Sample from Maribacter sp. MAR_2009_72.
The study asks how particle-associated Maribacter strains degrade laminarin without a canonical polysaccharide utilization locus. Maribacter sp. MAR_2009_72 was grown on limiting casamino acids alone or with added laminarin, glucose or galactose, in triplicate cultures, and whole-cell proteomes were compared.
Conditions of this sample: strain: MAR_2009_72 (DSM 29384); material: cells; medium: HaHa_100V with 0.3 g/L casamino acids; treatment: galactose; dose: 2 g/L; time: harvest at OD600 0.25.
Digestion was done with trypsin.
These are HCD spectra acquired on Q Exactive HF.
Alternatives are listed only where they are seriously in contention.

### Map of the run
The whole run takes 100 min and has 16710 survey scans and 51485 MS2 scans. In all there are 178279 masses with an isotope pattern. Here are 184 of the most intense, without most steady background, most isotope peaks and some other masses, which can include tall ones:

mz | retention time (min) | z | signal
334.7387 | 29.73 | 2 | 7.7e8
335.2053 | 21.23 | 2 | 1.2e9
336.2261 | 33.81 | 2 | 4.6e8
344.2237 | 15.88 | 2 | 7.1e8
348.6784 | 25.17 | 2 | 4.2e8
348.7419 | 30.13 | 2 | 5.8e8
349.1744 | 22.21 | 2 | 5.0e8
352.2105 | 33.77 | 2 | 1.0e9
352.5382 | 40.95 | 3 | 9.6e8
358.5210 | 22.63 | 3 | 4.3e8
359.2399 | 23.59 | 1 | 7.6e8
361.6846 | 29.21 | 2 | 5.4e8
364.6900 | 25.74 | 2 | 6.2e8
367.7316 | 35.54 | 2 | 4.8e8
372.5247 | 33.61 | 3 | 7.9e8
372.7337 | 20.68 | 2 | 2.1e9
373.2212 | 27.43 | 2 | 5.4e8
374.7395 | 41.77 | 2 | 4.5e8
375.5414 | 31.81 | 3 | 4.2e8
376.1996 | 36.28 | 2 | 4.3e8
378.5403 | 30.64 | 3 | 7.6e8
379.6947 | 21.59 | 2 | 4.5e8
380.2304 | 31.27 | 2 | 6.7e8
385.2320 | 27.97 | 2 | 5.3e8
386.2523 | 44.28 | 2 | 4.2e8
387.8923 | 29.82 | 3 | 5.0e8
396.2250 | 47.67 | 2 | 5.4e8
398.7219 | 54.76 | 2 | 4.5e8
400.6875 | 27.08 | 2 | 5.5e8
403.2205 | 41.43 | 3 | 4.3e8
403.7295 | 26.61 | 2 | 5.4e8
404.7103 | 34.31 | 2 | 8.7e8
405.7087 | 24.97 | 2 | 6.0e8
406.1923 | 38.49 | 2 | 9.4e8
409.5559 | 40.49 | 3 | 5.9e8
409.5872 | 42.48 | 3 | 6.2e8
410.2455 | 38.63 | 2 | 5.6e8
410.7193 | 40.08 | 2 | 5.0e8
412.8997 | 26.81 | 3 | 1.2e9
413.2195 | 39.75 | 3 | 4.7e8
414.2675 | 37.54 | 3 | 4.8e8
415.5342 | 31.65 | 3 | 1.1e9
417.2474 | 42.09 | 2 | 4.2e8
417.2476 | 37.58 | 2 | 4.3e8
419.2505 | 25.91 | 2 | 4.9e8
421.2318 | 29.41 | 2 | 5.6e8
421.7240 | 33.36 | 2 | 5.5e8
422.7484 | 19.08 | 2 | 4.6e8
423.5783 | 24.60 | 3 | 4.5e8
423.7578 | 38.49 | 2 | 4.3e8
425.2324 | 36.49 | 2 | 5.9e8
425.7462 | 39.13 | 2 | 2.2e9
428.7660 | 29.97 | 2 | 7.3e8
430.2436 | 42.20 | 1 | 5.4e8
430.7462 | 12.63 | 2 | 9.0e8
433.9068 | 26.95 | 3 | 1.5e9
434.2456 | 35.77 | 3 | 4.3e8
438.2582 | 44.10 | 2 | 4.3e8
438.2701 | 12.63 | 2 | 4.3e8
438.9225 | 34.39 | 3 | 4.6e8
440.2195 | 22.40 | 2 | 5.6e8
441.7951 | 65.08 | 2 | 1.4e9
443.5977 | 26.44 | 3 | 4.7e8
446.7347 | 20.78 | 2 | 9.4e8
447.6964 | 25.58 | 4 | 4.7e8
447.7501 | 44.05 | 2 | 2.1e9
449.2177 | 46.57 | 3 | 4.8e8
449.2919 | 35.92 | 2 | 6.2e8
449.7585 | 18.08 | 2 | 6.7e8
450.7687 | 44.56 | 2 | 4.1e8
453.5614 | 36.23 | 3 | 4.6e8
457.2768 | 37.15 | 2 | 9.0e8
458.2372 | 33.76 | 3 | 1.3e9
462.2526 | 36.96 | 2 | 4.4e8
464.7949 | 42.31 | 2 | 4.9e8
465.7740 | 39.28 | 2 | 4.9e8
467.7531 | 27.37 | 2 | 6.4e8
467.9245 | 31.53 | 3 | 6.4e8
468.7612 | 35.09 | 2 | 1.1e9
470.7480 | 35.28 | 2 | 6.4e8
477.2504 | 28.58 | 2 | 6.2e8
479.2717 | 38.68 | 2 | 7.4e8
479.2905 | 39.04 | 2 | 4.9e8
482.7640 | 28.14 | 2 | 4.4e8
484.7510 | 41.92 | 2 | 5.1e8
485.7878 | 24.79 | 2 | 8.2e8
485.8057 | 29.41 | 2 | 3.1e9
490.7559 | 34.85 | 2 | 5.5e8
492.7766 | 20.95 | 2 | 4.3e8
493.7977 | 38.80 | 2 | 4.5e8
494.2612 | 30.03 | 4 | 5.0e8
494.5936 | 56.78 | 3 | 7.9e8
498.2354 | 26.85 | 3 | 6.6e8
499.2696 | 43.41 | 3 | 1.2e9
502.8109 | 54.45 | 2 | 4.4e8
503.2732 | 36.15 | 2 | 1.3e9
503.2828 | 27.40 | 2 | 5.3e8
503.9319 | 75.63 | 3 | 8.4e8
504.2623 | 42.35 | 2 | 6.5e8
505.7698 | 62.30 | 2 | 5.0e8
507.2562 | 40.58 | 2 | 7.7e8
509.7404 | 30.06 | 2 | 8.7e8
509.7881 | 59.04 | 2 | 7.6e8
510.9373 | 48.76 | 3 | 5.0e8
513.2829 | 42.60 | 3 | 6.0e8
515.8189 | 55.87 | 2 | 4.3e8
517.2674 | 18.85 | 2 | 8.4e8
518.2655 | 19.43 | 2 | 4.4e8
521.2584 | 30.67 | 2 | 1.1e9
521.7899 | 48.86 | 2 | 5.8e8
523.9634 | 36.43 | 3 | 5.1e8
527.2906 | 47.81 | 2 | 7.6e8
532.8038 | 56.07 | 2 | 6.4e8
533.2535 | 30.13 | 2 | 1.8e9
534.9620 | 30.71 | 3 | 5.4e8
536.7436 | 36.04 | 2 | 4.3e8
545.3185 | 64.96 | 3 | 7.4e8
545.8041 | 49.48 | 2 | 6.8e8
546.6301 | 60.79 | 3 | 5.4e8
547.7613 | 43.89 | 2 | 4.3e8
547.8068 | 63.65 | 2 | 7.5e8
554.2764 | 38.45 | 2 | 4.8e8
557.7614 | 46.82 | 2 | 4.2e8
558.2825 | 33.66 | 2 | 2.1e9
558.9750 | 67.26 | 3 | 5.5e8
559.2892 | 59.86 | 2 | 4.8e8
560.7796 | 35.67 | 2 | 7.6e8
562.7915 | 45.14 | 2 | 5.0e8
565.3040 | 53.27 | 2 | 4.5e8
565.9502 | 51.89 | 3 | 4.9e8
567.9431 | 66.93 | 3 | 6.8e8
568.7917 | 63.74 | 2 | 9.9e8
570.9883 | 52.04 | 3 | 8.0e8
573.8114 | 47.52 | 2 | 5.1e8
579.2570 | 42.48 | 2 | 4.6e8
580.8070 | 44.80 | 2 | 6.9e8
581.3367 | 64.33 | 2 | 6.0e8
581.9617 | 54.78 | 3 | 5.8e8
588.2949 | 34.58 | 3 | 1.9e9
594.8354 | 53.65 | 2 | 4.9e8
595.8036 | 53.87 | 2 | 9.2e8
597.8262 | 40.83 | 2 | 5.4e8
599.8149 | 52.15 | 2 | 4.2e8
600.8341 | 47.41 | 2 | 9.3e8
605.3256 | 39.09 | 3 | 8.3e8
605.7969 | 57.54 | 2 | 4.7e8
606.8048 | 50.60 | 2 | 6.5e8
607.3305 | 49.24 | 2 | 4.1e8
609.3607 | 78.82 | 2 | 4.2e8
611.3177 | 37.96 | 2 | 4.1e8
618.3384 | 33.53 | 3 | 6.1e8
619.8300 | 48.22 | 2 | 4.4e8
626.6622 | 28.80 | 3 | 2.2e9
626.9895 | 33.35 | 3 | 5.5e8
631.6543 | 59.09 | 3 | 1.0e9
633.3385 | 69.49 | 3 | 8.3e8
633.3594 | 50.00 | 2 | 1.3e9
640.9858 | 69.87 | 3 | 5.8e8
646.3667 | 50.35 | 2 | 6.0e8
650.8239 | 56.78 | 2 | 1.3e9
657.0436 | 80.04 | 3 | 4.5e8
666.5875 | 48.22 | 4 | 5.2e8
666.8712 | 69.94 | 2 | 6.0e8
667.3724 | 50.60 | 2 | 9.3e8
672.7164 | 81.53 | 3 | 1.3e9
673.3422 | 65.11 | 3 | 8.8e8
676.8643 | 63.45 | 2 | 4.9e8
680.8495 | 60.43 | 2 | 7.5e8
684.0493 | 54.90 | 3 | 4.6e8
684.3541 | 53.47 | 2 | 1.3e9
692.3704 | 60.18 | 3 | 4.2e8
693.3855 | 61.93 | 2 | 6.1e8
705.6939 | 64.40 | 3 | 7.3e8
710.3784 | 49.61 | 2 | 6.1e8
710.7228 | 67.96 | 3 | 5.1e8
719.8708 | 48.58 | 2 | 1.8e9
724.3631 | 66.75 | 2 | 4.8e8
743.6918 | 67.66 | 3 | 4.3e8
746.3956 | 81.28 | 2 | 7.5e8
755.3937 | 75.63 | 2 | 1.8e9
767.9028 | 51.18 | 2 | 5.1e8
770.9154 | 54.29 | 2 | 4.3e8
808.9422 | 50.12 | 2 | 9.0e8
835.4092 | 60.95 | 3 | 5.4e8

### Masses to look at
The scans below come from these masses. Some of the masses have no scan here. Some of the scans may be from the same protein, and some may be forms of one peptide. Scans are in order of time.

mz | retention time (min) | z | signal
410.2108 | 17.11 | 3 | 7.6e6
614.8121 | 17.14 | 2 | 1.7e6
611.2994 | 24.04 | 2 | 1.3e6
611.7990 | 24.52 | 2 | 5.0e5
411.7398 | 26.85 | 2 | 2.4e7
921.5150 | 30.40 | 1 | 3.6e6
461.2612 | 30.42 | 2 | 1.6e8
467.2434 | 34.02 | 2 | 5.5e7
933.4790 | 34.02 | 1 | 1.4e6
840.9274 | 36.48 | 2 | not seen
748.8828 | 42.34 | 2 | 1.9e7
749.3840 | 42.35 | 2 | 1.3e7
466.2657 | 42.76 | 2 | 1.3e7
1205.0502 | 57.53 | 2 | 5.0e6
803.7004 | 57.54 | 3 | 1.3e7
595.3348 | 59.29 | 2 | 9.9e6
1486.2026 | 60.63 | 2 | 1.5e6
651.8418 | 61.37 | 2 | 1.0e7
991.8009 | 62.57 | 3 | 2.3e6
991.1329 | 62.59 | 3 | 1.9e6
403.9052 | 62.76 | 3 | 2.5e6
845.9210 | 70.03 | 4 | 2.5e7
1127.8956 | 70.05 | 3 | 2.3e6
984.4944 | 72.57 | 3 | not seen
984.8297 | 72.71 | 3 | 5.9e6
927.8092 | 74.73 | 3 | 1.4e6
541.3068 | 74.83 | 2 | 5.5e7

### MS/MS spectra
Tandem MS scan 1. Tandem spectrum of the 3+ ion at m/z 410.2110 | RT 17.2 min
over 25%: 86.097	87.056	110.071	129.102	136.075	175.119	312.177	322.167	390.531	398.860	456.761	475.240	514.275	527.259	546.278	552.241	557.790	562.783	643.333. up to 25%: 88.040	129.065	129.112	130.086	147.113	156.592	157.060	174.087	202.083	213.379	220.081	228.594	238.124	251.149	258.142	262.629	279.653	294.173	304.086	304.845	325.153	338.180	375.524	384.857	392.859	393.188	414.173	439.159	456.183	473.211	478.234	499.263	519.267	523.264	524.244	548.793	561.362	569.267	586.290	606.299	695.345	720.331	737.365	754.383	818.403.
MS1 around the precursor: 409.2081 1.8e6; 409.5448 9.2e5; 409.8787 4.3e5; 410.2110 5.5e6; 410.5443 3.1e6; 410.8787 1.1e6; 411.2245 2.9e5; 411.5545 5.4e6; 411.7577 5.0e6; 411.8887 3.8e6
Ranking:
* NSDRLPAYHR: secure, 99%
Source protein: TonB-dependent Receptor Plug Domain (SAMN05192545_1519, A0ABY0UDL7, Maribacter dokdonensis)
Fragment matches:
86.10: immonium L/I
87.06: a_1
88.04: immonium D
110.07: immonium H
129.11: immonium R
136.08: immonium Y
156.59: y_2++
174.09: a_2
175.12: y_1
202.08: b_2
228.59: b_4-NH3++
238.12: y_3++
304.85: y_7+++
312.18: y_2
322.17: y_5++
456.18: b_4-NH3
456.76: y_7++
473.21: b_4
475.24: y_3
514.28: y_8++
546.28: y_4
557.79: y_9++
569.27: b_5-NH3
586.29: b_5
643.33: y_5
754.38: b_7

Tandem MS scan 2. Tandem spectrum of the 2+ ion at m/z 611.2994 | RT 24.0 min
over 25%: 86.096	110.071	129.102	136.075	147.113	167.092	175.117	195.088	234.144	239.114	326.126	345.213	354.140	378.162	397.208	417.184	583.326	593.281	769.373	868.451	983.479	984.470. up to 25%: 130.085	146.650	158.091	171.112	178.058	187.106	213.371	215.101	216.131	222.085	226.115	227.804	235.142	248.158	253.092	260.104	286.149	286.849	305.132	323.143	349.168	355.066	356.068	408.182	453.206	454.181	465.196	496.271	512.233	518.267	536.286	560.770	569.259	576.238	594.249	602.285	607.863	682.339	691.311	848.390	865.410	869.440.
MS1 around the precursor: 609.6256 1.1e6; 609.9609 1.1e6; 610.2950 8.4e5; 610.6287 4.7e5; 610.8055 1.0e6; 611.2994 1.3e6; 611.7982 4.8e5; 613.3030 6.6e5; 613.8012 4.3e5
Ranking:
* THDVSISGSYR: secure, 99%
Source protein: TonB-dependent Receptor Plug Domain (SAMN05192545_1519, A0ABY0UDL7, Maribacter dokdonensis)
Fragment matches:
86.10: immonium L/I
110.07: immonium H
136.08: immonium Y
158.09: y_1-NH3
175.12: y_1
239.11: b_2
354.14: b_3
408.18: y_3-NH3
453.21: b_4
560.77: y_10++
569.26: y_5
602.29: precursor-H2O++
682.34: y_6
769.37: y_7
868.45: y_8
983.48: y_9

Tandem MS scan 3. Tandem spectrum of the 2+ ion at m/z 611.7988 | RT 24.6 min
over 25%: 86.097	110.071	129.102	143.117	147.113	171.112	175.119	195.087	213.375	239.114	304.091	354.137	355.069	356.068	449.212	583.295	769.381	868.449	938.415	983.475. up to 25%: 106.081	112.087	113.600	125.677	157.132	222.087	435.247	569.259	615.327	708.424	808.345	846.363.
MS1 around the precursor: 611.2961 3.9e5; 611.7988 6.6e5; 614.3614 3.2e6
Ranking:
* THDVSISGSYR with an M+1 precursor: secure, 99%
Source protein: TonB-dependent Receptor Plug Domain (SAMN05192545_1519, A0ABY0UDL7, Maribacter dokdonensis)
Fragment matches:
86.10: immonium L/I
110.07: immonium H
112.09: immonium R-NH3
175.12: y_1
239.11: b_2
354.14: b_3
569.26: y_5
769.38: y_7
868.45: y_8
983.48: y_9

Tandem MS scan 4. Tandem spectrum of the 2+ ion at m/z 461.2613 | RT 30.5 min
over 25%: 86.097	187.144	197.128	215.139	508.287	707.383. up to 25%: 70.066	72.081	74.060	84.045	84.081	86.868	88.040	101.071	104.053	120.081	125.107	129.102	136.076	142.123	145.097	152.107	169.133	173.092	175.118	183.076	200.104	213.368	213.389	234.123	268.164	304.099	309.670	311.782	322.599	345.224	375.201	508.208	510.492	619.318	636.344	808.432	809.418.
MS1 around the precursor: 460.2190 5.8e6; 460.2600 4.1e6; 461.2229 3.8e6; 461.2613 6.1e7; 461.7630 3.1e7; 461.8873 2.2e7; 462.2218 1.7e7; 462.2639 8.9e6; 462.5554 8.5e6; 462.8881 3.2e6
Ranking:
* LTAQYGLR: secure, 99%
Source protein: TonB-dependent Receptor Plug Domain (SAMN05192545_1519, A0ABY0UDL7, Maribacter dokdonensis)
Fragment matches:
74.06: immonium T
84.05: immonium Q-NH3
86.10: immonium L/I
101.07: immonium Q
136.08: immonium Y
145.10: int. TA-CO
173.09: int. TA
175.12: y_1
187.14: a_2
197.13: b_2-H2O
200.10: int. AQ
215.14: b_2
268.16: b_3-H2O
345.22: y_3
508.29: y_4
619.32: y_5-NH3
636.34: y_5
707.38: y_6
808.43: y_7

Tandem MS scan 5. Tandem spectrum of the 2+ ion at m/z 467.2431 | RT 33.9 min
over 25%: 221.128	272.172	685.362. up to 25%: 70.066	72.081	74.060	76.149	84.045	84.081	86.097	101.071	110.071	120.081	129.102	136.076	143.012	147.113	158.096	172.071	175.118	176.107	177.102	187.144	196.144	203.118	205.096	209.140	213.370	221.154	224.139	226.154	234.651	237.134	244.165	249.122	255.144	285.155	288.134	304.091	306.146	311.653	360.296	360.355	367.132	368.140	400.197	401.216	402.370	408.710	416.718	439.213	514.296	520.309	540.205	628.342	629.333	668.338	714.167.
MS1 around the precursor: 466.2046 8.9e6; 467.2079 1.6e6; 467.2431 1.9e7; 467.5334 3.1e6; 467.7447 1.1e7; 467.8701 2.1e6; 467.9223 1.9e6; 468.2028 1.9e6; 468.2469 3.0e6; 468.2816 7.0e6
Ranking:
* TFGNLEPR: secure, 99%
Source protein: TonB-dependent Receptor Plug Domain (SAMN05192545_1519, A0ABY0UDL7, Maribacter dokdonensis)
Fragment matches:
70.07: immonium P
74.06: a_1
84.05: immonium E-H2O
86.10: immonium L/I
120.08: immonium F
172.07: int. GN
175.12: y_1
177.10: int. FG-CO
205.10: int. FG
221.13: a_2
249.12: b_2
255.14: y_2-NH3
272.17: y_2
285.16: int. GNL
288.13: b_3-H2O
306.15: b_3
401.22: y_3
416.72: y_7++
514.30: y_4
628.34: y_5
668.34: y_6-NH3
685.36: y_6

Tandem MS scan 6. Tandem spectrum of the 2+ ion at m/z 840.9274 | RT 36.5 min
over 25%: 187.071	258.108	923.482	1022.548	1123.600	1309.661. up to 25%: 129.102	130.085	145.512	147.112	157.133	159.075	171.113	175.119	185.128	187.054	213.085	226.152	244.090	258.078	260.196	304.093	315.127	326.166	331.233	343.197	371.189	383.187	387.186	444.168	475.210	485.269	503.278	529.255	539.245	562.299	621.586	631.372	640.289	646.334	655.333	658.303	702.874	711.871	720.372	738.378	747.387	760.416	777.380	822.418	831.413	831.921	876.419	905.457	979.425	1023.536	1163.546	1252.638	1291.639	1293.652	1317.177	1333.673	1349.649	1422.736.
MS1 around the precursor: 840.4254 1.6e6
Ranking:
* GEAIGETVYEKGDAIK with an M+1 precursor: secure, 99%
Source protein: TonB-dependent Receptor Plug Domain (SAMN05192545_1519, A0ABY0UDL7, Maribacter dokdonensis)
Fragment matches:
129.10: y_1-H2O
130.09: y_1-NH3
147.11: y_1
157.13: int. AI-CO
159.08: a_2
171.11: int. IG
185.13: int. AI
187.07: b_2
244.09: int. GDA
258.11: b_3
260.20: y_2
331.23: y_3
343.20: a_4
371.19: b_4
387.19: int. GETV
485.27: y_5-H2O
503.28: y_5
539.25: b_6-H2O
562.30: y_10++
631.37: y_6
640.29: b_7-H2O
646.33: y_12-H2O++
655.33: y_12++
658.30: b_7
702.87: y_13-H2O++
711.87: y_13++
738.38: y_14-H2O++
747.39: y_14++
760.42: y_7
831.41: precursor-H2O++
831.92: precursor-NH3++
905.46: y_8-H2O
923.48: y_8
1022.55: y_9
1123.60: y_10
1252.64: y_11
1291.64: y_12-H2O
1309.66: y_12
1422.74: y_13

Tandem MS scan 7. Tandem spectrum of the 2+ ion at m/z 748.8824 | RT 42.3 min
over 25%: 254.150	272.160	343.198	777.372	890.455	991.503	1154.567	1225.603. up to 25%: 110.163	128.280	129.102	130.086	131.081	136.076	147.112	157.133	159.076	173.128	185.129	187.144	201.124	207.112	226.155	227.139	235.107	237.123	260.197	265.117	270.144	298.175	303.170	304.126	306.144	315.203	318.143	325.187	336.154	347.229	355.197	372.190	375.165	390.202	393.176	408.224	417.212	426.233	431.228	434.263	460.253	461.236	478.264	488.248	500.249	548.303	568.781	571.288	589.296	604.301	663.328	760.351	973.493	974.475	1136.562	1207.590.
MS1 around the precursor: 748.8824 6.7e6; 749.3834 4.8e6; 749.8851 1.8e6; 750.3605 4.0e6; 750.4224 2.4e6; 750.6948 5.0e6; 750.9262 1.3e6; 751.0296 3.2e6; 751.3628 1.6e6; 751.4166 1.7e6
Ranking:
* ASLAYTINDNSSLK: uncertain, 50%
* ASLAYTLNDNSSLK: uncertain, 50%
The sequence fits with Ile and with Leu.
Source protein: TonB-dependent Receptor Plug Domain (SAMN05192545_1519, A0ABY0UDL7, Maribacter dokdonensis)
Fragment matches under the best match:
129.10: y_1-H2O
130.09: y_1-NH3
131.08: a_2
136.08: immonium Y
147.11: y_1
157.13: int. LA-CO
159.08: b_2
173.13: int. SL-CO
185.13: int. LA
201.12: int. SL
207.11: int. AY-CO
235.11: int. AY
237.12: int. YT-CO
254.15: b_3-H2O
260.20: y_2
265.12: int. YT
272.16: b_3
315.20: a_4
318.14: int. AYT-H2O
325.19: b_4-H2O
336.15: int. AYT
343.20: b_4
347.23: y_3
434.26: y_4
488.25: b_5-H2O
548.30: y_5
568.78: y_10-H2O++
589.30: b_6-H2O
604.30: y_11-H2O++
663.33: y_6
760.35: y_7-NH3
777.37: y_7
890.46: y_8
973.49: y_9-H2O
974.48: y_9-NH3
991.50: y_9
1136.56: y_10-H2O
1154.57: y_10
1207.59: y_11-H2O
1225.60: y_11

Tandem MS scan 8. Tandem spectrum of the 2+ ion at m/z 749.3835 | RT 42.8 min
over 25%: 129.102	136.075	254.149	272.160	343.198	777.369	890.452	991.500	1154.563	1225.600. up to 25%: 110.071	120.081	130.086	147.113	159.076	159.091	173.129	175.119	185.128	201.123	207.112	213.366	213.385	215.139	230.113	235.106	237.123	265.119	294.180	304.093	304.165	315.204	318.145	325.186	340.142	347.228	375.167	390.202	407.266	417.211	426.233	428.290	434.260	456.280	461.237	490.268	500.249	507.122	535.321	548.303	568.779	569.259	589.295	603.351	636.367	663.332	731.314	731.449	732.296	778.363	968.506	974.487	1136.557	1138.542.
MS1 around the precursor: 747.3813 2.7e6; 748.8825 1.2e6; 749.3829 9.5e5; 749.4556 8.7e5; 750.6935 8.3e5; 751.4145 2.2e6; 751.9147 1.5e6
Ranking:
* ASLAYTINDNSSLK with an M+1 precursor: uncertain, 50%
* ASLAYTLNDNSSLK with an M+1 precursor: uncertain, 50%
The sequence fits with Ile and with Leu.
Source protein: TonB-dependent Receptor Plug Domain (SAMN05192545_1519, A0ABY0UDL7, Maribacter dokdonensis)
Fragment matches under the best match:
129.10: y_1-H2O
130.09: y_1-NH3
136.08: immonium Y
147.11: y_1
159.08: b_2
173.13: int. SL-CO
185.13: int. LA
201.12: int. SL
207.11: int. AY-CO
215.14: int. TI
235.11: int. AY
237.12: int. YT-CO
254.15: b_3-H2O
265.12: int. YT
272.16: b_3
315.20: a_4
325.19: b_4-H2O
343.20: b_4
347.23: y_3
434.26: y_4
548.30: y_5
568.78: y_10-H2O++
589.30: b_6-H2O
663.33: y_6
777.37: y_7
890.45: y_8
974.49: y_9-NH3
991.50: y_9
1136.56: y_10-H2O
1154.56: y_10
1225.60: y_11

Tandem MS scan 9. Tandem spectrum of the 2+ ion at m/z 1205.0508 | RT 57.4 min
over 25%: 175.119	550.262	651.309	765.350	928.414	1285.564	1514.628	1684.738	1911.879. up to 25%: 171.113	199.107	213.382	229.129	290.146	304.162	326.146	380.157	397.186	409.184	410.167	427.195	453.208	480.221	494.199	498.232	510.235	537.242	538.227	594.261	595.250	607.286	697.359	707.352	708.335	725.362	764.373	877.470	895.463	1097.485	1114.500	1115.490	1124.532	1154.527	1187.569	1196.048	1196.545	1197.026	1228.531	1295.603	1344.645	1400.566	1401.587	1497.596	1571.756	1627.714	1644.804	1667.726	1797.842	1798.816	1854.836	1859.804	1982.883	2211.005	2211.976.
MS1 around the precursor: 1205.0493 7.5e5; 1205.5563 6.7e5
Ranking:
* TPGGNAGGLGINDGNWYNTPYDR: secure, 99%
Source protein: TonB-dependent Receptor Plug Domain (SAMN05192545_1519, A0ABY0UDL7, Maribacter dokdonensis)
Fragment matches:
171.11: a_2
175.12: y_1
199.11: b_2
290.15: y_2
326.15: int. PGGN
397.19: int. PGGNA
409.18: b_5-H2O
410.17: b_5-NH3
427.20: b_5
453.21: y_3
480.22: b_6-H2O
498.23: b_6
537.24: b_7-H2O
538.23: b_7-NH3
550.26: y_4
594.26: b_8-H2O
595.25: b_8-NH3
651.31: y_5
697.36: a_9
707.35: b_9-H2O
708.34: b_9-NH3
725.36: b_9
764.37: b_10-H2O
765.35: y_6
895.46: b_11
928.41: y_7
1097.49: y_8-NH3
1114.50: y_8
1124.53: b_13
1154.53: y_22++
1196.05: precursor-H2O++
1196.55: precursor-NH3++
1228.53: y_9
1285.56: y_10
1295.60: b_15
1400.57: y_11
1497.60: y_12-NH3
1514.63: y_12
1627.71: y_13
1667.73: y_14-NH3
1684.74: y_14
1797.84: y_15
1854.84: y_16
1859.80: b_19
1911.88: y_17
1982.88: y_18
2211.01: y_21

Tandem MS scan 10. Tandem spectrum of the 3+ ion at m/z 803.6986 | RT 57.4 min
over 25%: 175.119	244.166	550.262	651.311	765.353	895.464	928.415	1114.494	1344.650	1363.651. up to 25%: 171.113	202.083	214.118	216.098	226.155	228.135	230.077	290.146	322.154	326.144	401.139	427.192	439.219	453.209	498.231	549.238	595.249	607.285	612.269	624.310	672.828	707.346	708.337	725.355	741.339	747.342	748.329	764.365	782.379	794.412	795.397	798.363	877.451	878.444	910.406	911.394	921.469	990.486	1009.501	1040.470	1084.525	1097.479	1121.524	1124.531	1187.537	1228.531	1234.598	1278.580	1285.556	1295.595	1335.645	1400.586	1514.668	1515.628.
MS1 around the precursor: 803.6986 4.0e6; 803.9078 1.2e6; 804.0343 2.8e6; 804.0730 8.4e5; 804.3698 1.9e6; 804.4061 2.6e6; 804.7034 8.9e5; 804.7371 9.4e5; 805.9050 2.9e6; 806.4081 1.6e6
The same neutral mass as scan 9, at another charge and at about the same time. The peaks in common include scan 9's y_4, y_5, y_6, y_7, y_8, y_9, y_10 and y_11.
Ranking:
* TPGGNAGGLGINDGNWYNTPYDR: secure, 99%
Source protein: TonB-dependent Receptor Plug Domain (SAMN05192545_1519, A0ABY0UDL7, Maribacter dokdonensis)
Fragment matches:
171.11: a_2
175.12: y_1
202.08: int. ND-CO
216.10: int. NT
228.14: a_3
230.08: int. ND
290.15: y_2
326.14: int. PGGN
401.14: int. NDGN
427.19: b_5
453.21: y_3
498.23: b_6
549.24: y_8-NH3++
550.26: y_4
595.25: b_8-NH3
612.27: b_8
651.31: y_5
707.35: b_9-H2O
708.34: b_9-NH3
725.36: b_9
747.34: y_6-H2O
748.33: y_6-NH3
764.37: b_10-H2O
765.35: y_6
782.38: b_10
877.45: b_11-H2O
878.44: b_11-NH3
895.46: b_11
910.41: y_7-H2O
911.39: y_7-NH3
928.42: y_7
1009.50: b_12
1040.47: y_19-NH3++
1114.49: y_8
1124.53: b_13
1228.53: y_9
1278.58: b_15-NH3
1285.56: y_10
1295.60: b_15
1400.59: y_11

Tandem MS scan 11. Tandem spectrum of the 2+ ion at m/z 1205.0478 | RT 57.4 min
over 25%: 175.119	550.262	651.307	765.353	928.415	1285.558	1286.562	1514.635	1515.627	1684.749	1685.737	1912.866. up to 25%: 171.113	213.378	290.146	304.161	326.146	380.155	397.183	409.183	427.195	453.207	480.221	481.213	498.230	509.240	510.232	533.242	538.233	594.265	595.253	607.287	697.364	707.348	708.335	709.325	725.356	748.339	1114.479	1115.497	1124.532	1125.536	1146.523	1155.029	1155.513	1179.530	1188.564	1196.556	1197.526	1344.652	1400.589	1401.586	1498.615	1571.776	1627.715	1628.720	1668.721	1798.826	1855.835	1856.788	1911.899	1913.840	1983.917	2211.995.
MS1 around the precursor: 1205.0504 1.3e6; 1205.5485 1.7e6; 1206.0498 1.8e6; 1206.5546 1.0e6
Same precursor as scan 9 and at about the same time. Recurring here: that scan's y_5, y_6, y_7, y_10, y_11, y_12, y_13 and y_14.
Ranking:
* TPGGNAGGLGINDGNWYNTPYDR: secure, 99%
Source protein: TonB-dependent Receptor Plug Domain (SAMN05192545_1519, A0ABY0UDL7, Maribacter dokdonensis)
Fragment matches:
171.11: a_2
175.12: y_1
290.15: y_2
326.15: int. PGGN
397.18: int. PGGNA
409.18: b_5-H2O
427.20: b_5
453.21: y_3
480.22: b_6-H2O
498.23: b_6
550.26: y_4
594.27: b_8-H2O
651.31: y_5
697.36: a_9
707.35: b_9-H2O
708.34: b_9-NH3
725.36: b_9
765.35: y_6
928.42: y_7
1124.53: b_13
1125.54: b_13 13C
1285.56: y_10
1286.56: y_10 13C
1400.59: y_11
1401.59: y_11 13C
1514.64: y_12
1627.72: y_13
1684.75: y_14

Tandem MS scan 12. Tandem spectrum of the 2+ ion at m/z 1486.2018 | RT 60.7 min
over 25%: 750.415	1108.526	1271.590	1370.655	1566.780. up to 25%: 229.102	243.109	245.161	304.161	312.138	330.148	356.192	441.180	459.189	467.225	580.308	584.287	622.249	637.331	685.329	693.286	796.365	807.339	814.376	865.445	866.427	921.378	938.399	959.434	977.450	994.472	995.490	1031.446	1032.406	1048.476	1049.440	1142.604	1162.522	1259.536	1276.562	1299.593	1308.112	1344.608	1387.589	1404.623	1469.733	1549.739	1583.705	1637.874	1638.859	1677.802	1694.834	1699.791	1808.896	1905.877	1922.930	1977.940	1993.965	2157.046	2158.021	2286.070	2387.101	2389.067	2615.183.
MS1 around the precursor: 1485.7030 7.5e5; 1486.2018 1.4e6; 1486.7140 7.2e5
Ranking:
* LGGQPMTEYANNQPVVYNEDLGIYER with an M+1 precursor: secure, 99%
Source protein: TonB-dependent Receptor Plug Domain (SAMN05192545_1519, A0ABY0UDL7, Maribacter dokdonensis)
Fragment matches:
229.10: int. PM
243.11: int. NQ
304.16: y_2
312.14: int. PMT-H2O
330.15: int. PMT
356.19: b_4
459.19: int. PMTE
467.23: y_3
580.31: y_4
584.29: b_6
637.33: y_5
685.33: b_7
750.42: y_6
796.37: b_8-H2O
814.38: b_8
865.45: y_7
959.43: b_9-H2O
977.45: b_9
994.47: y_8
1031.45: b_10-NH3
1048.48: b_10
1108.53: y_9
1162.52: b_11
1259.54: b_12-NH3
1271.59: y_10
1276.56: b_12
1299.59: y_22-NH3++
1308.11: y_22++
1370.66: y_11
1387.59: b_13-NH3
1404.62: b_13
1469.73: y_12
1549.74: y_13-NH3
1566.78: y_13
1583.71: b_15-NH3
1677.80: y_14-NH3
1694.83: y_14
1699.79: b_16
1808.90: y_15
1905.88: y_16-NH3
1922.93: y_16
1993.97: y_17
2157.05: y_18
2286.07: y_19
2387.10: y_20
2615.18: y_22

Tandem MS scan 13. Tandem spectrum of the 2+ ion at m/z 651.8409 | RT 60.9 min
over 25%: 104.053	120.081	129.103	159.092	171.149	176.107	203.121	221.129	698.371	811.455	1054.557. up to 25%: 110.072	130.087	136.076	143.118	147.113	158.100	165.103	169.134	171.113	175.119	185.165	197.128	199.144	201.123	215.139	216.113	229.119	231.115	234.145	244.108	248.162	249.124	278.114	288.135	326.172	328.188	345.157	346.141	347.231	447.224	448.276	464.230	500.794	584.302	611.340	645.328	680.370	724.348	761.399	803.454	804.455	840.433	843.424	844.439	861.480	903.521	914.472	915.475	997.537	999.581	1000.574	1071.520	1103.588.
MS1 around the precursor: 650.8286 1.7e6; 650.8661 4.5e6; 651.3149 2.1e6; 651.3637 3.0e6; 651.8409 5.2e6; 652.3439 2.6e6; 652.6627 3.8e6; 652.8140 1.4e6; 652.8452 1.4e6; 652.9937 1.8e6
Ranking:
* FTGWISYTLSK: secure, 99%
Source protein: TonB-dependent Receptor Plug Domain (SAMN05192545_1519, A0ABY0UDL7, Maribacter dokdonensis)
Fragment matches:
120.08: immonium F
129.10: y_1-H2O
130.09: y_1-NH3
136.08: immonium Y
147.11: y_1
159.09: immonium W
221.13: a_2
231.12: b_2-H2O
234.15: y_2
249.12: b_2
288.14: b_3-H2O
345.16: int. TGW
347.23: y_3
448.28: y_4
611.34: y_5
698.37: y_6
811.46: y_7
997.54: y_8
1054.56: y_9

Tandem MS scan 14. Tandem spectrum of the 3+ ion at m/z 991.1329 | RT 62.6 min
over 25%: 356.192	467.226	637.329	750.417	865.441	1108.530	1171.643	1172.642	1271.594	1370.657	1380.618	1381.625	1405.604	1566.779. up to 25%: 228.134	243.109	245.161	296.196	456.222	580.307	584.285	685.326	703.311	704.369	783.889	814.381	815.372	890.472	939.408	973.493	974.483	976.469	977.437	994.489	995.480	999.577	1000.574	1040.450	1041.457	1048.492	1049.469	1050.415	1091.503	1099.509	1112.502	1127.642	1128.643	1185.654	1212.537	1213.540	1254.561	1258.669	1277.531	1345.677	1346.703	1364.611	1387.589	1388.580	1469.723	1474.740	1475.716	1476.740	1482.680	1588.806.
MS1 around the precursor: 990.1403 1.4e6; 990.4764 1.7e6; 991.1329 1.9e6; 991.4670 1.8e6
Ranking:
* LGGQPMTEYAN[Deamidated]NQPVVYNEDLGIYER: uncertain, 45%
* LGGQPMTEYANN[Deamidated]QPVVYNEDLGIYER: outside chance, 35%
* LGGQPMTEYANNQ[Deamidated]PVVYNEDLGIYER: outside chance, 5%
Source protein: TonB-dependent Receptor Plug Domain (SAMN05192545_1519, A0ABY0UDL7, Maribacter dokdonensis)
Fragment matches under the best match:
228.13: b_3
243.11: int. NQ
296.20: int. PVV
356.19: b_4
467.23: y_3
580.31: y_4
584.29: b_6
637.33: y_5
685.33: b_7
750.42: y_6
783.89: y_13++
814.38: b_8
865.44: y_7
976.47: y_8-H2O
977.44: b_9
994.49: y_8
1091.50: y_9-NH3
1108.53: y_9
1254.56: y_10-NH3
1271.59: y_10
1277.53: b_12
1370.66: y_11
1387.59: b_13-H2O
1388.58: b_13-NH3
1405.60: b_13
1469.72: y_12
1566.78: y_13

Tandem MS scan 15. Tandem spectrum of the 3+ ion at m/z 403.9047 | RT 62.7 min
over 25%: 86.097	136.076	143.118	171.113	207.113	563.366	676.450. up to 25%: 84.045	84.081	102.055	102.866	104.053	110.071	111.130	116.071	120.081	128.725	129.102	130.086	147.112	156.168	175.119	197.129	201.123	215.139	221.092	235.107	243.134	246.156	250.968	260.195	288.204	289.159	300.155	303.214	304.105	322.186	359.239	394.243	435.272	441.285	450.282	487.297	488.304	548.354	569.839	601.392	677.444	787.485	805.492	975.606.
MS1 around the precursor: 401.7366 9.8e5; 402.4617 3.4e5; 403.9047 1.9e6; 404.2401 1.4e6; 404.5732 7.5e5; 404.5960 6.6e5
Ranking:
* AYGLELLFRK: secure, 99%
Source protein: TonB-dependent Receptor Plug Domain (SAMN05192545_1519, A0ABY0UDL7, Maribacter dokdonensis)
Fragment matches:
84.05: immonium E-H2O
84.08: immonium K-NH3
86.10: immonium L/I
102.06: immonium E
120.08: immonium F
129.10: y_1-H2O
130.09: y_1-NH3
136.08: immonium Y
143.12: int. GL-CO
147.11: y_1
171.11: int. GL
207.11: a_2
215.14: int. LE-CO
221.09: int. YG
235.11: b_2
243.13: int. LE
300.16: int. GLE
303.21: y_2
394.24: y_6-H2O++
450.28: y_3
488.30: y_8++
563.37: y_4
569.84: y_9++
676.45: y_5
787.49: y_6-H2O
805.49: y_6
975.61: y_8

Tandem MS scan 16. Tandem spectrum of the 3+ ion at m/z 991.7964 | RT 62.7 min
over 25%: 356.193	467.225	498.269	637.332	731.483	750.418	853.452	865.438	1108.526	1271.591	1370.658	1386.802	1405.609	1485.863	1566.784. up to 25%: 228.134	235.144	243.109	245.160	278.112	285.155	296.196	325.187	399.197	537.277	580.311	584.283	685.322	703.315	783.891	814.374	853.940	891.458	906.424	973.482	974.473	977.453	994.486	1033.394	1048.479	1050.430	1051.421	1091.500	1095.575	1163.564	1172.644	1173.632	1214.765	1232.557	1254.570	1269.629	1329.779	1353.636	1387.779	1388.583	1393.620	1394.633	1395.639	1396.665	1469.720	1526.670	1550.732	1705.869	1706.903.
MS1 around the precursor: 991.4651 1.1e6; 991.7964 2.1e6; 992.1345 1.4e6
Ranking:
* LGGQPMTEYAN[Deamidated]NQPVVYNEDLGIYER with an M+2 precursor: uncertain, 50%
* LGGQPMTEYANN[Deamidated]QPVVYNEDLGIYER with an M+2 precursor: outside chance, 25%
* LGGQPMTEYANNQ[Deamidated]PVVYNEDLGIYER with an M+2 precursor: outside chance, 15%
Source protein: TonB-dependent Receptor Plug Domain (SAMN05192545_1519, A0ABY0UDL7, Maribacter dokdonensis)
Fragment matches under the best match:
228.13: b_3
243.11: int. NQ
278.11: int. YN
296.20: int. PVV
325.19: int. QPV
356.19: b_4
467.23: y_3
580.31: y_4
584.28: b_6
637.33: y_5
750.42: y_6
783.89: y_13++
814.37: b_8
865.44: y_7
977.45: b_9
994.49: y_8
1048.48: b_10
1091.50: y_9-NH3
1108.53: y_9
1254.57: y_10-NH3
1271.59: y_10
1353.64: y_11-NH3
1370.66: y_11
1388.58: b_13-NH3
1405.61: b_13
1469.72: y_12
1566.78: y_13

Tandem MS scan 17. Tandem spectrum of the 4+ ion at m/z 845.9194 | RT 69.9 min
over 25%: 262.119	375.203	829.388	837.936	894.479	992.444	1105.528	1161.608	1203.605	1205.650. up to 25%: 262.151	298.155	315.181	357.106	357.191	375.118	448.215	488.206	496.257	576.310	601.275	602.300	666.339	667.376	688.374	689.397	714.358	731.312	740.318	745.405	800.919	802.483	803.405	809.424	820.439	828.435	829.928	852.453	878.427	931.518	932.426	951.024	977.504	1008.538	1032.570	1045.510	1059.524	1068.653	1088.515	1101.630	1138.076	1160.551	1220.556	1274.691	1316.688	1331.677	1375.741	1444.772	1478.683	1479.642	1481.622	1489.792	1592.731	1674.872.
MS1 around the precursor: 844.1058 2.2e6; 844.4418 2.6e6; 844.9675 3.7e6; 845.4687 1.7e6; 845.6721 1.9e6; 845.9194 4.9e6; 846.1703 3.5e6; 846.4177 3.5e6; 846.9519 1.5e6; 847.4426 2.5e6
Ranking:
* NTDNRIDYIDGSDLIGQNTIETEILKGESR with an M+1 precursor: secure, 99%
Source protein: TonB-dependent Receptor Plug Domain (SAMN05192545_1519, A0ABY0UDL7, Maribacter dokdonensis)
Fragment matches:
262.15: y_2
375.12: int. DGSD
448.22: y_4
488.21: b_8-NH3++
576.31: y_5
601.28: b_5
688.37: y_12++
689.40: y_6
714.36: b_6
731.31: b_13-H2O++
740.32: b_13++
745.41: y_13++
800.92: y_14-NH3++
802.48: y_7
809.42: y_14++
829.39: b_7
837.94: y_15++
894.48: y_16++
931.52: y_8
951.02: y_17++
992.44: b_8
1008.54: y_18++
1032.57: y_9
1088.52: b_9-NH3
1105.53: b_9
1138.08: y_21++
1161.61: y_10
1220.56: b_10
1274.69: y_11
1375.74: y_12
1479.64: b_13
1489.79: y_13
1592.73: b_14
1674.87: y_15

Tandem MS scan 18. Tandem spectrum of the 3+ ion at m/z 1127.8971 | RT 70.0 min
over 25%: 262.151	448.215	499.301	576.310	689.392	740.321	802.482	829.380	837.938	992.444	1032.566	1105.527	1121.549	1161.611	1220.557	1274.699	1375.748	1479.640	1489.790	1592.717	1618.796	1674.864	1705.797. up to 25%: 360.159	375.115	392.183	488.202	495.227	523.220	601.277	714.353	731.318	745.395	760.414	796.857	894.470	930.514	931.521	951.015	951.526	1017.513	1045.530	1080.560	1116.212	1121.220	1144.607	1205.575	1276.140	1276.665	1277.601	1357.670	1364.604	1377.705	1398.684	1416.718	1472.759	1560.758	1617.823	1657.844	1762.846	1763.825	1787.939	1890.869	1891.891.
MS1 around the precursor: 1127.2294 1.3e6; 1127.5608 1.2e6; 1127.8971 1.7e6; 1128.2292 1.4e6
Ranking:
* NTDNRIDYIDGSDLIGQNTIETEILKGESR with an M+2 precursor: secure, 99%
Source protein: TonB-dependent Receptor Plug Domain (SAMN05192545_1519, A0ABY0UDL7, Maribacter dokdonensis)
Fragment matches:
262.15: y_2
375.12: int. DGSD
392.18: int. IDY
448.22: y_4
576.31: y_5
601.28: b_5
689.39: y_6
714.35: b_6
731.32: b_13-H2O++
740.32: b_13++
745.40: y_13++
796.86: b_14++
802.48: y_7
829.38: b_7
837.94: y_15++
894.47: y_16++
931.52: y_8
951.02: y_17++
992.44: b_8
1032.57: y_9
1080.56: y_20++
1105.53: b_9
1121.22: precursor-H2O+++
1121.55: precursor-NH3+++
1161.61: y_10
1220.56: b_10
1274.70: y_11
1276.14: y_23++
1364.60: b_12
1375.75: y_12
1472.76: y_13-NH3
1479.64: b_13
1489.79: y_13
1592.72: b_14
1617.82: y_14
1657.84: y_15-NH3
1674.86: y_15
1705.80: b_15
1762.85: b_16
1787.94: y_16
1890.87: b_17

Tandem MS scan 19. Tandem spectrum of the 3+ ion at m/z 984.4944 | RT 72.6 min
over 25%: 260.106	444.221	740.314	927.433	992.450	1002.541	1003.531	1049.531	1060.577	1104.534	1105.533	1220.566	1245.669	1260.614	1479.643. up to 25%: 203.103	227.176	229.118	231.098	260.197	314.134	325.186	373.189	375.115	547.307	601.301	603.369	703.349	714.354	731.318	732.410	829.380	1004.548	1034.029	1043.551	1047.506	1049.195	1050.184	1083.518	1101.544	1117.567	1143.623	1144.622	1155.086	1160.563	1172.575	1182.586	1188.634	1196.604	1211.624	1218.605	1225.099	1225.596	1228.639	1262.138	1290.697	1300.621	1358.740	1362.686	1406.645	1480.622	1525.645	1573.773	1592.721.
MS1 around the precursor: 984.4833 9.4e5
Ranking:
* NTDNRIDYIDGSDLIGQNTIETEILK with an M+1 precursor: secure, 99%
Source protein: TonB-dependent Receptor Plug Domain (SAMN05192545_1519, A0ABY0UDL7, Maribacter dokdonensis)
Fragment matches:
260.20: y_2
375.12: int. DGSD
603.37: y_5
714.35: b_6
731.32: b_13-H2O++
732.41: y_6
740.31: b_13++
829.38: b_7
992.45: b_8
1043.55: y_9-NH3
1060.58: y_9
1105.53: b_9
1188.63: y_10
1220.57: b_10
1225.10: b_22++
1225.60: b_22++ 13C
1228.64: y_11-NH3
1245.67: y_11
1358.74: y_12
1479.64: b_13
1592.72: b_14

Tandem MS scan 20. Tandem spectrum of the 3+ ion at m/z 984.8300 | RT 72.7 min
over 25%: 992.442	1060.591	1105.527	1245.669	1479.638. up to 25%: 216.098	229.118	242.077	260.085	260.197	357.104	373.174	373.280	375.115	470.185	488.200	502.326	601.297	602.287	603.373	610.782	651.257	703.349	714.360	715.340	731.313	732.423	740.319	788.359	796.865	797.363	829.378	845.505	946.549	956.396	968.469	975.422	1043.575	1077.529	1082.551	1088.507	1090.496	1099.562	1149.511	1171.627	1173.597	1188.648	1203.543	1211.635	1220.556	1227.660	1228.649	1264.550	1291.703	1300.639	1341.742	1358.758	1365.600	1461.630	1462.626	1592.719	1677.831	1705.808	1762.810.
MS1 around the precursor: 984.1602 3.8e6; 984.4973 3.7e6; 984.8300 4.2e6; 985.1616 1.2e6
Ranking:
* NTDNRIDYIDGSDLIGQNTIETEILK with an M+2 precursor: secure, 99%
Source protein: TonB-dependent Receptor Plug Domain (SAMN05192545_1519, A0ABY0UDL7, Maribacter dokdonensis)
Fragment matches:
216.10: b_2
229.12: int. ID
260.20: y_2
373.17: int. IDGS
373.28: y_3
375.12: int. DGSD
502.33: y_4
603.37: y_5
610.78: b_10++
714.36: b_6
731.31: b_13-H2O++
732.42: y_6
740.32: b_13++
788.36: b_14-NH3++
796.87: b_14++
797.36: b_14++ 13C
829.38: b_7
845.51: y_7
946.55: y_8
975.42: b_8-NH3
992.44: b_8
1043.58: y_9-NH3
1060.59: y_9
1077.53: a_9
1088.51: b_9-NH3
1105.53: b_9
1171.63: y_10-NH3
1188.65: y_10
1203.54: b_10-NH3
1220.56: b_10
1227.66: y_11-H2O
1228.65: y_11-NH3
1245.67: y_11
1341.74: y_12-NH3
1358.76: y_12
1461.63: b_13-H2O
1462.63: b_13-NH3
1479.64: b_13
1592.72: b_14
1705.81: b_15
1762.81: b_16

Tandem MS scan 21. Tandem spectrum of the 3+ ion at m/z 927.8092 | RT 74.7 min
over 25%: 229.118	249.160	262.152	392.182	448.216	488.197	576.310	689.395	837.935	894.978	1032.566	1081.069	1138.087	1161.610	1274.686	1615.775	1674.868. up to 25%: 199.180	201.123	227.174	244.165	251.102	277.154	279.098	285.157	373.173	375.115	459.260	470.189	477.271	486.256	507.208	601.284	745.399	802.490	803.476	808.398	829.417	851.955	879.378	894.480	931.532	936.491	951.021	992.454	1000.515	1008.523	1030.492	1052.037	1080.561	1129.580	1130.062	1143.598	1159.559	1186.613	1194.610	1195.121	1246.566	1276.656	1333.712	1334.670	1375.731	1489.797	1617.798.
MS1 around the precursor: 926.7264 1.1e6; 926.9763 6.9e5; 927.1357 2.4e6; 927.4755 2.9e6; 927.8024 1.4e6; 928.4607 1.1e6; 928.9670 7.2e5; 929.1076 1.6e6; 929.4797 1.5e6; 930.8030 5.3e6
Ranking:
* IDYIDGSDLIGQNTIETEILKGESR with an M+2 precursor: secure, 99%
Source protein: TonB-dependent Receptor Plug Domain (SAMN05192545_1519, A0ABY0UDL7, Maribacter dokdonensis)
Fragment matches:
199.18: int. LI-CO
201.12: a_2
227.17: int. LI
229.12: b_2
249.16: int. YI-CO
251.10: int. DY-CO
262.15: y_2
277.15: int. YI
279.10: int. DY
373.17: int. IDGS
375.12: int. DGSD
392.18: b_3
448.22: y_4
507.21: int. DYID
576.31: y_5
689.40: y_6
745.40: y_13++
802.49: y_7
829.42: y_15-NH3++
837.94: y_15++
879.38: b_8
894.48: y_16++
894.98: y_16++ 13C
931.53: y_8
951.02: y_17++
992.45: b_9
1008.52: y_18++
1032.57: y_9
1052.04: y_19++
1080.56: y_20++
1081.07: y_20++ 13C
1129.58: y_21-NH3++
1138.09: y_21++
1143.60: y_10-H2O
1161.61: y_10
1186.61: b_22-NH3++
1194.61: y_22++
1195.12: b_22++
1274.69: y_11
1375.73: y_12
1489.80: y_13
1674.87: y_15

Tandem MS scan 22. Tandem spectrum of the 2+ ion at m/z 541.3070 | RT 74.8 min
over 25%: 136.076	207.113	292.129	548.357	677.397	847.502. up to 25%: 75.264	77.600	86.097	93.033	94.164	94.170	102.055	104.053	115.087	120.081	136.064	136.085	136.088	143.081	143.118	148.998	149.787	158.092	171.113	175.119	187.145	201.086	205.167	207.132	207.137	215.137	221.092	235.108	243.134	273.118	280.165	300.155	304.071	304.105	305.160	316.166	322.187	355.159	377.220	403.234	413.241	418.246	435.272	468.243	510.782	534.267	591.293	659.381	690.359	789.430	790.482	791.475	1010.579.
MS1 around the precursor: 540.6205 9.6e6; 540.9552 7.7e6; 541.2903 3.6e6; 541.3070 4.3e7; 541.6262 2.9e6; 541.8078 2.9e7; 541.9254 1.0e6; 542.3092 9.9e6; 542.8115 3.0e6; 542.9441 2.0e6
Against scan 15, the neutral mass is about 128.09 Da lighter. Shared peaks include that scan's b_2. Shifted by that mass: scan 15's y_2 to 175.12 (y_1 here), y_3 to 322.19 (y_2 here), y_4 to 435.27 (y_3 here), y_5 to 548.36 (y_4 here), y_6 to 677.40 (y_5 here).
Ranking:
* AYGLELLFR: secure, 99%
Source protein: TonB-dependent Receptor Plug Domain (SAMN05192545_1519, A0ABY0UDL7, Maribacter dokdonensis)
Fragment matches:
86.10: immonium L/I
102.06: immonium E
120.08: immonium F
136.08: immonium Y
143.12: int. GL-CO
158.09: y_1-NH3
171.11: int. GL
175.12: y_1
207.11: a_2
215.14: int. LE-CO
221.09: int. YG
235.11: b_2
243.13: int. LE
292.13: b_3
300.16: int. GLE
305.16: y_2-NH3
322.19: y_2
413.24: int. GLEL
418.25: y_3-NH3
435.27: y_3
548.36: y_4
659.38: y_5-H2O
677.40: y_5
790.48: y_6
847.50: y_7
Looks chimeric with: AAETLFPTVVGMIDR (3+, m/z 540.62): b_2 143.08, y_4 534.27, y_5 591.29, y_6 690.36, y_7 789.43

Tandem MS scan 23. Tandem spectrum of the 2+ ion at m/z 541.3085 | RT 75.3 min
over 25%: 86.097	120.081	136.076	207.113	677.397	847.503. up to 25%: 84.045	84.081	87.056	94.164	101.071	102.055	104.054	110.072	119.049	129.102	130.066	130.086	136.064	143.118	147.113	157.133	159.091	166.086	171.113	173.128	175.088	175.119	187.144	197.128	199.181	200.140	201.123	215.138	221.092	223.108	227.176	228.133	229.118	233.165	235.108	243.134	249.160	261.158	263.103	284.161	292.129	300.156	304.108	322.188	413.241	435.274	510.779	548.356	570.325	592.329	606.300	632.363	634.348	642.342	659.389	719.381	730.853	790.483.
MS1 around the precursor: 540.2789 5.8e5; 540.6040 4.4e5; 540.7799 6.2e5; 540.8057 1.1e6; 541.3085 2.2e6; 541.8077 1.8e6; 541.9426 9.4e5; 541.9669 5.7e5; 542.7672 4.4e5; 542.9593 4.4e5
Same precursor as scan 22. The peaks in common include scan 22's b_3, y_1, y_2, y_3, y_4, y_5, y_6 and y_7.
Ranking:
* AYGLELLFR: secure, 99%
Source protein: TonB-dependent Receptor Plug Domain (SAMN05192545_1519, A0ABY0UDL7, Maribacter dokdonensis)
Fragment matches:
84.05: immonium E-H2O
86.10: immonium L/I
102.06: immonium E
120.08: immonium F
136.08: immonium Y
143.12: int. GL-CO
171.11: int. GL
175.12: y_1
199.18: int. LL-CO
207.11: a_2
215.14: int. LE-CO
221.09: int. YG
227.18: int. LL
233.17: int. LF-CO
235.11: b_2
243.13: int. LE
261.16: int. LF
292.13: b_3
300.16: int. GLE
322.19: y_2
413.24: int. GLEL
435.27: y_3
548.36: y_4
659.39: y_5-H2O
677.40: y_5
790.48: y_6
847.50: y_7

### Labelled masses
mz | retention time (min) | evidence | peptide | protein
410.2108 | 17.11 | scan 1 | NSDRLPAYHR | TonB-dependent Receptor Plug Domain (A0ABY0UDL7)
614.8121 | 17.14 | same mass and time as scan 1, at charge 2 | NSDRLPAYHR | TonB-dependent Receptor Plug Domain (A0ABY0UDL7)
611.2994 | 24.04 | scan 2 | THDVSISGSYR | TonB-dependent Receptor Plug Domain (A0ABY0UDL7)
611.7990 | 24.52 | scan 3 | THDVSISGSYR with an M+1 precursor | TonB-dependent Receptor Plug Domain (A0ABY0UDL7)
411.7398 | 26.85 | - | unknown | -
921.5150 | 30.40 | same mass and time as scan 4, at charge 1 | LTAQYGLR | TonB-dependent Receptor Plug Domain (A0ABY0UDL7)
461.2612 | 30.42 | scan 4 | LTAQYGLR | TonB-dependent Receptor Plug Domain (A0ABY0UDL7)
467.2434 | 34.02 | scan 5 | TFGNLEPR | TonB-dependent Receptor Plug Domain (A0ABY0UDL7)
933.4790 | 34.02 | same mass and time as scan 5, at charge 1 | TFGNLEPR | TonB-dependent Receptor Plug Domain (A0ABY0UDL7)
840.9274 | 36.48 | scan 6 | GEAIGETVYEKGDAIK with an M+1 precursor | TonB-dependent Receptor Plug Domain (A0ABY0UDL7)
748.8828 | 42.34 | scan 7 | ASLAYTINDNSSLK (I or L uncertain) | TonB-dependent Receptor Plug Domain (A0ABY0UDL7)
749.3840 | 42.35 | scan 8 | ASLAYTINDNSSLK with an M+1 precursor (I or L uncertain) | TonB-dependent Receptor Plug Domain (A0ABY0UDL7)
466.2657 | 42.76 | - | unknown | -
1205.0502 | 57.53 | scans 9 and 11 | TPGGNAGGLGINDGNWYNTPYDR | TonB-dependent Receptor Plug Domain (A0ABY0UDL7)
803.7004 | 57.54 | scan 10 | TPGGNAGGLGINDGNWYNTPYDR | TonB-dependent Receptor Plug Domain (A0ABY0UDL7)
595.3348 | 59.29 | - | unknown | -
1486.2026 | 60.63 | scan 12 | LGGQPMTEYANNQPVVYNEDLGIYER with an M+1 precursor | TonB-dependent Receptor Plug Domain (A0ABY0UDL7)
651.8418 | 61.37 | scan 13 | FTGWISYTLSK | TonB-dependent Receptor Plug Domain (A0ABY0UDL7)
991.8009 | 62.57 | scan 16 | LGGQPMTEYAN[Deamidated]NQPVVYNEDLGIYER with an M+2 precursor (uncertain) | TonB-dependent Receptor Plug Domain (A0ABY0UDL7)
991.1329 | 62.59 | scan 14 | LGGQPMTEYAN[Deamidated]NQPVVYNEDLGIYER (uncertain) | TonB-dependent Receptor Plug Domain (A0ABY0UDL7)
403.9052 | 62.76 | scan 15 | AYGLELLFRK | TonB-dependent Receptor Plug Domain (A0ABY0UDL7)
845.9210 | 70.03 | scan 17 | NTDNRIDYIDGSDLIGQNTIETEILKGESR with an M+1 precursor | TonB-dependent Receptor Plug Domain (A0ABY0UDL7)
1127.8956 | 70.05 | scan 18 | NTDNRIDYIDGSDLIGQNTIETEILKGESR with an M+2 precursor | TonB-dependent Receptor Plug Domain (A0ABY0UDL7)
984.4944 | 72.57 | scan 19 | NTDNRIDYIDGSDLIGQNTIETEILK with an M+1 precursor | TonB-dependent Receptor Plug Domain (A0ABY0UDL7)
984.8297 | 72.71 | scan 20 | NTDNRIDYIDGSDLIGQNTIETEILK with an M+2 precursor | TonB-dependent Receptor Plug Domain (A0ABY0UDL7)
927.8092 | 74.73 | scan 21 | IDYIDGSDLIGQNTIETEILKGESR with an M+2 precursor | TonB-dependent Receptor Plug Domain (A0ABY0UDL7)
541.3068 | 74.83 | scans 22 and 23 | AYGLELLFR | TonB-dependent Receptor Plug Domain (A0ABY0UDL7)

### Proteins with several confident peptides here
- Scans 1, 2, 3, 4, 5, 6, 7, 8, 9, 10, 11, 12, 13, 14, 15, 16, 17, 18, 19, 20, 21, 22 and 23: 14 peptides of TonB-dependent Receptor Plug Domain (SAMN05192545_1519, A0ABY0UDL7, Maribacter dokdonensis). These scans cover residues 453-460, 467-530, 593-632, 637-647, 652-685 and 725-734 of its 802 residues.